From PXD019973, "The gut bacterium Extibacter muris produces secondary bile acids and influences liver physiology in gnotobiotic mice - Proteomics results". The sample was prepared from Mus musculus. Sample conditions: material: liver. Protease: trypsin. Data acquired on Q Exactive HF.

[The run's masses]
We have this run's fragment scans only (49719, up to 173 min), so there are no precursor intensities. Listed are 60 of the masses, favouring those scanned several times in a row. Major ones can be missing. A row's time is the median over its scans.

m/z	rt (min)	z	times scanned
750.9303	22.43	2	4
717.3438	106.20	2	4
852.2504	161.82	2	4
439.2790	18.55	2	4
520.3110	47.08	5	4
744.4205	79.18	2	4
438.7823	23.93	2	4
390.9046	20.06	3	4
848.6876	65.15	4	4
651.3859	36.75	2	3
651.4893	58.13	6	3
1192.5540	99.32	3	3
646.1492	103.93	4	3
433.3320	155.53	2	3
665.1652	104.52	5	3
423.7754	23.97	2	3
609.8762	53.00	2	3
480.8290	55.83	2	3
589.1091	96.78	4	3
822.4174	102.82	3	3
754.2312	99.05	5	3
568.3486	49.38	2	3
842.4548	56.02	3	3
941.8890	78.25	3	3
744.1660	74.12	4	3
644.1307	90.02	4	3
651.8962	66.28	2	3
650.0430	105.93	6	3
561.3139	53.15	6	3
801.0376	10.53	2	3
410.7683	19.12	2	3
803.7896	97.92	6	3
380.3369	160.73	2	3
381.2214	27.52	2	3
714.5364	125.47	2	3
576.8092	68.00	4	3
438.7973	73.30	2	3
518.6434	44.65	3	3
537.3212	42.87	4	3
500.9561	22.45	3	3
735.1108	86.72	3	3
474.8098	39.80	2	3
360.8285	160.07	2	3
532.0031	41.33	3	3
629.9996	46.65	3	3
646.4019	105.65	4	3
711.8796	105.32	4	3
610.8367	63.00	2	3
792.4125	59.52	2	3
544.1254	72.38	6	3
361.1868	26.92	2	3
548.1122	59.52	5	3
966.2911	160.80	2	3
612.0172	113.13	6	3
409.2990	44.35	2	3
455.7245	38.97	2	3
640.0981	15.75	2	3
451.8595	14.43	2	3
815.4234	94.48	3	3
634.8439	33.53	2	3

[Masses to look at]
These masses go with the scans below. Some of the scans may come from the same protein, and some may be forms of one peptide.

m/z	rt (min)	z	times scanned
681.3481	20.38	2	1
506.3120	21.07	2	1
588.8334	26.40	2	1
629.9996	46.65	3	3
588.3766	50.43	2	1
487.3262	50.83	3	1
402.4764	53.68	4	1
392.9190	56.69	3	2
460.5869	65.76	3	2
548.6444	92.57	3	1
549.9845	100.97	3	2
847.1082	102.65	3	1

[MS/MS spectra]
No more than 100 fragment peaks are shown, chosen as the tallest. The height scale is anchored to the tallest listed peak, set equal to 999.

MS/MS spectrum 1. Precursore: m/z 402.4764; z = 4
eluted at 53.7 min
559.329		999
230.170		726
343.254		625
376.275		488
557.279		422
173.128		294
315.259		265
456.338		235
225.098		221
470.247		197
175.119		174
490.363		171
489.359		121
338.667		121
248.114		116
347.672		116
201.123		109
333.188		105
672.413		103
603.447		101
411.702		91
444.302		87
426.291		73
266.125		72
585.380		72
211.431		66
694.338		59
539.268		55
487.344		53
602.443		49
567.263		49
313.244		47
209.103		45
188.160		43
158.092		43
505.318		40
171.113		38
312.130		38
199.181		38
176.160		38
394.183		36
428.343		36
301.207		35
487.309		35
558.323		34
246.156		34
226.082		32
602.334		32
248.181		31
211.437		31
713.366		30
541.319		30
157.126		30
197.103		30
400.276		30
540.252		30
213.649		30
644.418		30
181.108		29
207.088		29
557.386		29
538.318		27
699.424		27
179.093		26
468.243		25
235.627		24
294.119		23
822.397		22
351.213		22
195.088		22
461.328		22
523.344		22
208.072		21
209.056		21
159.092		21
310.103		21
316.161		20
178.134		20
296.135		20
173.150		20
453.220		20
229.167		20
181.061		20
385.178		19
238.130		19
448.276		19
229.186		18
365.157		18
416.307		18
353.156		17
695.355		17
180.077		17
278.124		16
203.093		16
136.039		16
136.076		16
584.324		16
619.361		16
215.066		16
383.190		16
First choice: [TMT6plex]-LTDLLGAHSHSAR [secure]
Ion assignments: 559.329 (b3); 230.170 (cleaved tag); 343.254 (b1); 557.279 (y5); 315.259 (a1); 225.098 (int. HS); 470.247 (y4); 175.119 (y1); 338.667 (y6-H2O++); 347.672 (y6++); 333.188 (y3); 672.413 (b4); 411.702 (y8++); 444.302 (b2); 426.291 (b2-H2O); 266.125 (int. GAH); 694.338 (y6); 539.268 (y5-H2O); 209.103 (int. AH); 158.092 (y1-NH3); 171.113 (int. LG); 312.130 (int. SHS); 246.156 (y2); 541.319 (b3-H2O); 197.103 (int. HS-CO); 540.252 (y5-NH3); 644.418 (a4); 181.108 (int. AH-CO); 207.088 (int. HS-H2O); 468.243 (y9++); 235.627 (y4++); 294.119 (int. SHS-H2O); 822.397 (y8); 316.161 (y3-NH3); 296.135 (int. AHS); 453.220 (y4-NH3); 416.307 (a2); 353.156 (int. GAHS); 278.124 (int. AHS-H2O); 383.190 (y7++)

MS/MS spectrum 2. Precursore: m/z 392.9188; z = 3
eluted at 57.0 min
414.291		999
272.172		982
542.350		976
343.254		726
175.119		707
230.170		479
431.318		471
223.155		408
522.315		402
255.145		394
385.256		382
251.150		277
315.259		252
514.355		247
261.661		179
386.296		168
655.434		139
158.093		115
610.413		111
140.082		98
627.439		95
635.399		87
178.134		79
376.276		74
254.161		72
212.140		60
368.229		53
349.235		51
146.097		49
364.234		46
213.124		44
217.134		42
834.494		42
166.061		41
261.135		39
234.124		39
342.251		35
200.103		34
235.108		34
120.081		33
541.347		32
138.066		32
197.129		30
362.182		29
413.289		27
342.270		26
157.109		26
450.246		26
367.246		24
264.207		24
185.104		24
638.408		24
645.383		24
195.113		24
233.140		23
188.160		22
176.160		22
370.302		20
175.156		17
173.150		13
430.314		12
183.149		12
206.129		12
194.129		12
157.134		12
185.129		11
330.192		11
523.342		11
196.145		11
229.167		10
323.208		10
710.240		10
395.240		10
First choice: [TMT6plex]-LAQIHIPR [secure]
Ion assignments: 414.291 (b2); 272.172 (y2); 542.350 (b3); 343.254 (b1); 175.119 (y1); 230.170 (cleaved tag); 223.155 (int. IH-CO); 522.315 (y4); 255.145 (y2-NH3); 385.256 (y3); 251.150 (int. IH); 315.259 (a1); 514.355 (a3); 261.661 (y4++); 386.296 (a2); 655.434 (b4); 158.093 (y1-NH3); 627.439 (a4); 635.399 (y5); 254.161 (y2-H2O); 368.229 (y3-NH3); 364.234 (int. IHI); 834.494 (y7); 200.103 (int. AQ); 157.109 (y1-H2O); 450.246 (int. AQIH); 367.246 (y3-H2O); 638.408 (b4-NH3)

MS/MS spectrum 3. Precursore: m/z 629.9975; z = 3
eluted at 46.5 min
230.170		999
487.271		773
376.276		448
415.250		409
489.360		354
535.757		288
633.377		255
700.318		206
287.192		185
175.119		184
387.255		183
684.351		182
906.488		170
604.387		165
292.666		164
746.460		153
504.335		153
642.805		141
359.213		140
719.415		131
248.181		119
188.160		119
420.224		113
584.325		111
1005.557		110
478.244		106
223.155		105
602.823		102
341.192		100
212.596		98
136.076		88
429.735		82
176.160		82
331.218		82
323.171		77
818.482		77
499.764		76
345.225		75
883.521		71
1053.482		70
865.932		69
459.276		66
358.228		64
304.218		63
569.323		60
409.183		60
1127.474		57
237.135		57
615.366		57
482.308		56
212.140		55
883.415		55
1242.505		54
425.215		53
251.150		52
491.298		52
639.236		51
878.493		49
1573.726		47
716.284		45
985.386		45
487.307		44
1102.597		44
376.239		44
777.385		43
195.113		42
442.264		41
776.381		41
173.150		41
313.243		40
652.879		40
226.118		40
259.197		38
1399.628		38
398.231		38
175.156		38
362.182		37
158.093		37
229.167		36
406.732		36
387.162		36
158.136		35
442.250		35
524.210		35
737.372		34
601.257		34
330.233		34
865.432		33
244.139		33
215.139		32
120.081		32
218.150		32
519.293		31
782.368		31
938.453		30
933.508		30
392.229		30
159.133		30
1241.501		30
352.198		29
First choice: [TMT6plex]-GQPGDRDDVDDLK[TMT6plex] [secure]
Ion assignments: 230.170 (cleaved tag); 376.276 (y1); 415.250 (b2); 489.360 (y2); 535.757 (b8++); 700.318 (b11++); 287.192 (b1); 387.255 (a2); 684.351 (b5); 604.387 (y3); 642.805 (b10++); 719.415 (y4); 478.244 (b7++); 602.823 (y8++); 818.482 (y5); 1053.482 (b8-NH3); 569.323 (b4); 259.197 (a1); 1399.628 (b11); 387.162 (int. DRD); 737.372 (y11++); 938.453 (b7-NH3); 933.508 (y6)

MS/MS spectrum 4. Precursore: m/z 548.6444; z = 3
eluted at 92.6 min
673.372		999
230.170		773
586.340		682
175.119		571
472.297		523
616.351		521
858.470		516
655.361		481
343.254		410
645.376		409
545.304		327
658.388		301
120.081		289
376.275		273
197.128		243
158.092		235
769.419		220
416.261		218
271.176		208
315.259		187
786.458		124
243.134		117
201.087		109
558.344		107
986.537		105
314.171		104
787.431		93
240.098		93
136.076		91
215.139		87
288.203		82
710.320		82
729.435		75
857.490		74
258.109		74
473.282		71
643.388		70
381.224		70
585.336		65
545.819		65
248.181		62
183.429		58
First choice: [TMT6plex]-LENSLAELEQLR [secure]
Ion assignments: 673.372 (b4); 230.170 (cleaved tag); 586.340 (b3); 175.119 (y1); 472.297 (b2); 858.470 (y7); 655.361 (b4-H2O); 343.254 (b1); 645.376 (a4); 545.304 (y4); 658.388 (y5); 158.092 (y1-NH3); 416.261 (y3); 271.176 (y2-NH3); 315.259 (a1); 786.458 (b5); 243.134 (int. EL); 201.087 (int. AE); 558.344 (a3); 986.537 (b7); 314.171 (int. LAE); 787.431 (y6); 240.098 (int. EQ-H2O); 215.139 (int. EL-CO); 288.203 (y2); 857.490 (b6); 258.109 (int. EQ)

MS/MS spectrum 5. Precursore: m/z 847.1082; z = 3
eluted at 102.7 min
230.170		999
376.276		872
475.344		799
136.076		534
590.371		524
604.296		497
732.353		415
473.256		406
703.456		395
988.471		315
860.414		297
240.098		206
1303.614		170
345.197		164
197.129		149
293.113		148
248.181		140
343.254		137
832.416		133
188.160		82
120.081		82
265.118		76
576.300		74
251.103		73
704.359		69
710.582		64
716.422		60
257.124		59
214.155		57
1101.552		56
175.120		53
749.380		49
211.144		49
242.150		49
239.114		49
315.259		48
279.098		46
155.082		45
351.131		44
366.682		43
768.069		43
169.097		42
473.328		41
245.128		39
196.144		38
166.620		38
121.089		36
First choice: [TMT6plex]-DQMQQQLSDYEQLLDVK[TMT6plex] [secure]
Ion assignments: 230.170 (cleaved tag); 376.276 (y1); 475.344 (y2); 136.076 (immonium Y); 590.371 (y3); 604.296 (b3); 732.353 (b4); 473.256 (b2); 703.456 (y4); 988.471 (b6); 860.414 (b5); 1303.614 (b9); 345.197 (b1); 293.113 (int. YE); 832.416 (a5); 265.118 (int. YE-CO); 576.300 (a3); 251.103 (int. DY-CO); 704.359 (a4); 257.124 (int. QQ); 214.155 (int. QL-CO); 1101.552 (b7); 242.150 (int. QL); 279.098 (int. DY)

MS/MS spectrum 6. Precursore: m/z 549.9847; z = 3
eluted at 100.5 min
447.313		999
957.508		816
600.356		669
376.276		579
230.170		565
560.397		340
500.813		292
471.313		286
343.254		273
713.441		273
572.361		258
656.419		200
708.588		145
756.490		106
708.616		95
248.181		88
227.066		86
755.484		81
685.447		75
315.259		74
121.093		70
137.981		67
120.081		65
First choice: [TMT6plex]-IQELEDMLAK[TMT6plex] [secure]
Ion assignments: 447.313 (y2); 957.508 (b6); 600.356 (b3); 376.276 (y1); 230.170 (cleaved tag); 560.397 (y3); 471.313 (b2); 343.254 (b1); 713.441 (b4); 572.361 (a3); 685.447 (a4); 315.259 (a1)

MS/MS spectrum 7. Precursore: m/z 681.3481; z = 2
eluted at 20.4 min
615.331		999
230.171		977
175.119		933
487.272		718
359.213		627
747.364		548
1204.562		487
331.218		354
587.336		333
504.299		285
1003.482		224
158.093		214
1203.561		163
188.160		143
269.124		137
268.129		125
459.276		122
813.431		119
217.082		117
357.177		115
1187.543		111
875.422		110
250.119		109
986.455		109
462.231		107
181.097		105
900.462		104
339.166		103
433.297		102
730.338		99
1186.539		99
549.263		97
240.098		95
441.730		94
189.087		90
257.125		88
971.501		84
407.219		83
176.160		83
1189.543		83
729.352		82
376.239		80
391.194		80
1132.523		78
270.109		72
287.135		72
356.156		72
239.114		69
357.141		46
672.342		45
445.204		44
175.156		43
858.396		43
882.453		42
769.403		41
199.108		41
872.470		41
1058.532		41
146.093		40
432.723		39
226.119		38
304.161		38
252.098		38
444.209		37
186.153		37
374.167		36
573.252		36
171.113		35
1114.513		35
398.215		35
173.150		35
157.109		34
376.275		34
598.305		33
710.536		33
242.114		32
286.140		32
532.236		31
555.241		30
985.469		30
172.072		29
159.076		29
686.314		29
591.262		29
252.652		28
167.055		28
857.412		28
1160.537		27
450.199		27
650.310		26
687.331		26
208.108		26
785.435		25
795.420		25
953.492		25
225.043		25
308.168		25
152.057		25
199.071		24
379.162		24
First choice: [TMT6plex]-EQQPTSASER [secure]
Ion assignments: 615.331 (b3); 230.171 (cleaved tag); 175.119 (y1); 487.272 (b2); 359.213 (b1); 747.364 (y7); 331.218 (a1); 587.336 (a3); 1003.482 (y9); 158.093 (y1-NH3); 268.129 (int. PTS-H2O); 459.276 (a2); 813.431 (b5); 217.082 (int. SE); 357.177 (int. PTSA); 875.422 (y8); 986.455 (y9-NH3); 462.231 (y4); 181.097 (int. PT-H2O); 900.462 (b6); 730.338 (y7-NH3); 549.263 (y5); 189.087 (int. TS); 257.125 (int. QQ); 971.501 (b7); 729.352 (y7-H2O); 391.194 (y3); 287.135 (y2-NH3); 672.342 (parent-H2O++); 445.204 (y4-NH3); 858.396 (y8-NH3); 882.453 (b6-H2O); 199.108 (int. PT); 872.470 (a6); 1058.532 (b8); 226.119 (int. QP); 304.161 (y2); 444.209 (int. PTSAS); 374.167 (y3-NH3); 573.252 (int. PTSASE); 171.113 (int. PT-CO); 157.109 (y1-H2O); 598.305 (b3-NH3); 286.140 (int. PTS); 532.236 (y5-NH3); 985.469 (y9-H2O); 159.076 (int. SA); 857.412 (y8-H2O); 650.310 (y6); 785.435 (a5); 795.420 (b5-H2O); 953.492 (b7-H2O); 199.071 (int. SE-H2O)

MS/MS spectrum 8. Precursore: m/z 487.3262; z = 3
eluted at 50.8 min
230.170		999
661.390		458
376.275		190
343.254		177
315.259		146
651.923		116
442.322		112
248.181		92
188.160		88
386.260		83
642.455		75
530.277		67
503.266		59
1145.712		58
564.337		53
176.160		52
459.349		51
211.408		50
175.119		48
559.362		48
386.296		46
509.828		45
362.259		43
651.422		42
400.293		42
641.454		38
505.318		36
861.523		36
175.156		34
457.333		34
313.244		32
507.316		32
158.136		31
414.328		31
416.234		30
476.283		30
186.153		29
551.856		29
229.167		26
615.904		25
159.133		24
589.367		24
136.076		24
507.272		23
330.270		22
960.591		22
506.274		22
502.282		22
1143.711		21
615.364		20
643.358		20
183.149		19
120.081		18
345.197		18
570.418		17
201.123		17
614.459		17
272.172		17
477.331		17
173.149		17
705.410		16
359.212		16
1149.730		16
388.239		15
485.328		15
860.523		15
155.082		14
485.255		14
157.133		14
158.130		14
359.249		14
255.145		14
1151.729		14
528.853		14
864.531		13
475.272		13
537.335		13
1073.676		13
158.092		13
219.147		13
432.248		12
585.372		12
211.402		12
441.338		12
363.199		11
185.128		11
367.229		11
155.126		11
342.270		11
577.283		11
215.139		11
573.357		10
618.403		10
First choice: [TMT6plex]-IVK[TMT6plex]PGMK[TMT6plex] [secure]
Ion assignments: 230.170 (cleaved tag); 661.390 (y4); 376.275 (y1); 343.254 (b1); 315.259 (a1); 442.322 (b2); 564.337 (y3); 559.362 (y6++); 509.828 (y5++); 400.293 (b3++); 507.316 (y2); 414.328 (a2); 477.331 (b5++); 359.249 (y1-NH3)

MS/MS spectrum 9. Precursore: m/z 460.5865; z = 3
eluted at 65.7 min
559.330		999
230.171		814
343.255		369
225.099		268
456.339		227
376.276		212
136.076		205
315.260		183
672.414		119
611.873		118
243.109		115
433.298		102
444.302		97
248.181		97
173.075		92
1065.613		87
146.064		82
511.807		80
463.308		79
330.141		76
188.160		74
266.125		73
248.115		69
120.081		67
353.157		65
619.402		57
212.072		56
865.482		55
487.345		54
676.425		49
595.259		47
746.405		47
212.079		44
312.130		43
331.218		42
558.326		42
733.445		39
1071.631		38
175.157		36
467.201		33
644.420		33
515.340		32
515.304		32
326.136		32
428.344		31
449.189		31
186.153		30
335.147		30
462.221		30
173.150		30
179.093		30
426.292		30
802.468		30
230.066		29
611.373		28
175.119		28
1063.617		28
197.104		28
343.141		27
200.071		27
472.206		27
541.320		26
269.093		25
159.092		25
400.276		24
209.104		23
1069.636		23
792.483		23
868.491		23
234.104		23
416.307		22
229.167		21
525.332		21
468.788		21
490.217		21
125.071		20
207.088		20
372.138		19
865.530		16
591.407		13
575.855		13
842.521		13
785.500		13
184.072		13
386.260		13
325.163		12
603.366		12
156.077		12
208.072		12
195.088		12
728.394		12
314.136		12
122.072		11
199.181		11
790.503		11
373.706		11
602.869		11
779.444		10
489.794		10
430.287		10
Relative to scan 1, this peptide measures about 227.14 Da lighter. The peaks in common include that scan's b1, b2, b3 and b4. Moved by the same mass, divided by the ion's charge: that scan's y4 to 243.109 (y2 here), y5 to 330.141 (y3 here), y6 to 467.201 (y4 here), y6++ to 234.104 (y4++ here), y8 to 595.259 (y6 here).
First choice: [TMT6plex]-LTDLLGAHSHS [secure]
Ion assignments: 559.330 (b3); 230.171 (cleaved tag); 343.255 (b1); 225.099 (y2-H2O); 315.260 (a1); 672.414 (b4); 243.109 (y2); 444.302 (b2); 330.141 (y3); 266.125 (int. GAH); 353.157 (int. GAHS); 595.259 (y6); 312.130 (y3-H2O); 467.201 (y4); 644.420 (a4); 449.189 (y4-H2O); 426.292 (b2-H2O); 541.320 (b3-H2O); 234.104 (y4++); 416.307 (a2); 842.521 (b6); 785.500 (b5)

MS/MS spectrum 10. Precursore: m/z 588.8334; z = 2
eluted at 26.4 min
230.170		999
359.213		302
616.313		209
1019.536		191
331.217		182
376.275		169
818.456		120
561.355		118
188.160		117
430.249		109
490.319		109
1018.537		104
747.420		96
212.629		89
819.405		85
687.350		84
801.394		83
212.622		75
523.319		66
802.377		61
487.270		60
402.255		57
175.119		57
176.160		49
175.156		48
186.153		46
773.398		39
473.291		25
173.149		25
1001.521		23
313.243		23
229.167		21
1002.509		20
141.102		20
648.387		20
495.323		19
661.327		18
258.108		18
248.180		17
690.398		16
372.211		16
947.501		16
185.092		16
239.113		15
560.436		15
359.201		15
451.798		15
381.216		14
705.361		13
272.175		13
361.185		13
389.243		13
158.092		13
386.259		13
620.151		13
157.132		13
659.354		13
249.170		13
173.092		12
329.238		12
First choice: [TMT6plex]-EAGEANK[TMT6plex] [secure]
Ion assignments: 230.170 (cleaved tag); 359.213 (b1); 616.313 (b4); 331.217 (a1); 376.275 (y1); 818.456 (y6); 561.355 (y3); 430.249 (b2); 490.319 (y2); 747.420 (y5); 687.350 (b5); 801.394 (b6); 487.270 (b3); 402.255 (a2); 773.398 (a6); 473.291 (y2-NH3); 258.108 (int. AGE); 690.398 (y4); 659.354 (a5)

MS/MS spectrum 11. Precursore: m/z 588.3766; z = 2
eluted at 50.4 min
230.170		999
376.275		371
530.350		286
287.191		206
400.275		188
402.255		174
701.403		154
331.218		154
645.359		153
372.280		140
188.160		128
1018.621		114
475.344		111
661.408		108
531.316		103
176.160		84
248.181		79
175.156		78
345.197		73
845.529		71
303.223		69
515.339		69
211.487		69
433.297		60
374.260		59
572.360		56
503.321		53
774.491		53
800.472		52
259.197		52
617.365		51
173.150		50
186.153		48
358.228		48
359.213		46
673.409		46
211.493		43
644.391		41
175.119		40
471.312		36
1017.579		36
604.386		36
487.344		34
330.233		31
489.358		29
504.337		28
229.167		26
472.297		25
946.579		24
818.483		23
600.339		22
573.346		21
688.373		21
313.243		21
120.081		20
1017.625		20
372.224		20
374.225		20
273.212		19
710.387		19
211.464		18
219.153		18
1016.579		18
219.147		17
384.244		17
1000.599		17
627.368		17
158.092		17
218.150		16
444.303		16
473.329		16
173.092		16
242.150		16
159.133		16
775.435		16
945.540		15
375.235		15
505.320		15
First choice: [TMT6plex]-TALGEVK[TMT6plex] [secure]
Ion assignments: 230.170 (cleaved tag); 376.275 (y1); 402.255 (b2); 701.403 (b5); 331.218 (b1); 475.344 (y2); 661.408 (y4); 845.529 (y6); 303.223 (a1); 515.339 (b3); 374.260 (a2); 572.360 (b4); 774.491 (y5); 800.472 (b6); 673.409 (a5); 604.386 (y3); 487.344 (a3); 384.244 (b2-H2O); 242.150 (int. ALG)
Probable second peptide in the scan: [TMT6plex]-GLMNPGK[TMT6plex] (2+), giving 400.275 (b2); 433.297 (y2); 530.350 (y3); 531.316 (b3); 644.391 (y4); 645.359 (b4); 775.435 (y5)

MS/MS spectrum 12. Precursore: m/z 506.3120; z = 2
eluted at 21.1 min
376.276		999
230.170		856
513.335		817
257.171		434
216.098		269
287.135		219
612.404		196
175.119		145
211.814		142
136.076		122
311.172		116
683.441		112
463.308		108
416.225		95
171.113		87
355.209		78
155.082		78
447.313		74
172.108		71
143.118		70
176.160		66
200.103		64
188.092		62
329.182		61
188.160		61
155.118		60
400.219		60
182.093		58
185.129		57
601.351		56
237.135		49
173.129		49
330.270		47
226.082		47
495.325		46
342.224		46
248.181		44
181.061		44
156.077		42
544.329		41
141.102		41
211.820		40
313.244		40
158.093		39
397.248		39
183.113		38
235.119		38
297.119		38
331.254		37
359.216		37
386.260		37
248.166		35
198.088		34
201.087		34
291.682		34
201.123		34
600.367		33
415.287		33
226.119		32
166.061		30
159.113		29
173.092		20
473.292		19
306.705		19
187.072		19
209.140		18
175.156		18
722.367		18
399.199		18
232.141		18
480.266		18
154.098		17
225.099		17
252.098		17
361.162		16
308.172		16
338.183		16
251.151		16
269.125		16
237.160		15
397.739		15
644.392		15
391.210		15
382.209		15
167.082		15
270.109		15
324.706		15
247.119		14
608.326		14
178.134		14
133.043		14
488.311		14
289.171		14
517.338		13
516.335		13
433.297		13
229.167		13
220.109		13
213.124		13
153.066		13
First choice: LSQAVHK[TMT6plex] [probable]
Ion assignments: 376.276 (y1); 230.170 (cleaved tag); 513.335 (y2); 287.135 (int. SQA); 612.404 (y3); 311.172 (b3-H2O); 683.441 (y4); 329.182 (b3); 400.219 (b4); 173.129 (a2); 495.325 (y2-H2O); 342.224 (y4++); 183.113 (b2-H2O); 201.123 (b2); 308.172 (int. AVH); 269.125 (int. SQA-H2O); 397.739 (y5-NH3++); 382.209 (b4-H2O)

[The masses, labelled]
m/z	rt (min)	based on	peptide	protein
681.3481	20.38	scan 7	[TMT6plex]-EQQPTSASER	Tpr
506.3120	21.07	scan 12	LSQAVHK[TMT6plex]	Serpina1e (or a close relative)
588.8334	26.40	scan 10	[TMT6plex]-EAGEANK[TMT6plex]	Tpr
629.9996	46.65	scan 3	[TMT6plex]-GQPGDRDDVDDLK[TMT6plex]	Tpr
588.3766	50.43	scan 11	[TMT6plex]-TALGEVK[TMT6plex]	Urad
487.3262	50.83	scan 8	[TMT6plex]-IVK[TMT6plex]PGMK[TMT6plex]	Tpr
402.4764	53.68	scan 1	[TMT6plex]-LTDLLGAHSHSAR	Urad
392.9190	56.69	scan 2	[TMT6plex]-LAQIHIPR	Serpina1e
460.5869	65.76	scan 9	[TMT6plex]-LTDLLGAHSHS	Urad
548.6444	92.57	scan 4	[TMT6plex]-LENSLAELEQLR	Tpr
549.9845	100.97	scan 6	[TMT6plex]-IQELEDMLAK[TMT6plex]	Lmnb1
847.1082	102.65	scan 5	[TMT6plex]-DQMQQQLSDYEQLLDVK[TMT6plex]	Lmnb1

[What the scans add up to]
- Scans 1, 9 and 11: 3 peptides of 2-oxo-4-hydroxy-4-carboxy-5-ureidoimidazoline decarboxylase (Urad, Q283N4). These scans cover residues 149-155 and 162-174 of its 178 residues.
- Scans 2 and 12: 2 peptides of Alpha-1-antitrypsin 1-5 (Serpina1e, Q00898). These scans cover residues 301-308 and 348-354 of its 413 residues. 1 of the peptides could also come from a close relative.
- Scans 3, 4, 7, 8 and 10: 5 peptides of Nucleoprotein TPR (Tpr, F6ZDS4). These scans cover residues 390-396, 462-468, 657-668, 1000-1012 and 2124-2133 of its 2431 residues.
- Scans 5 and 6: 2 peptides of Lamin-B1 (Lmnb1, P14733). These scans cover residues 322-331 and 352-368 of its 588 residues.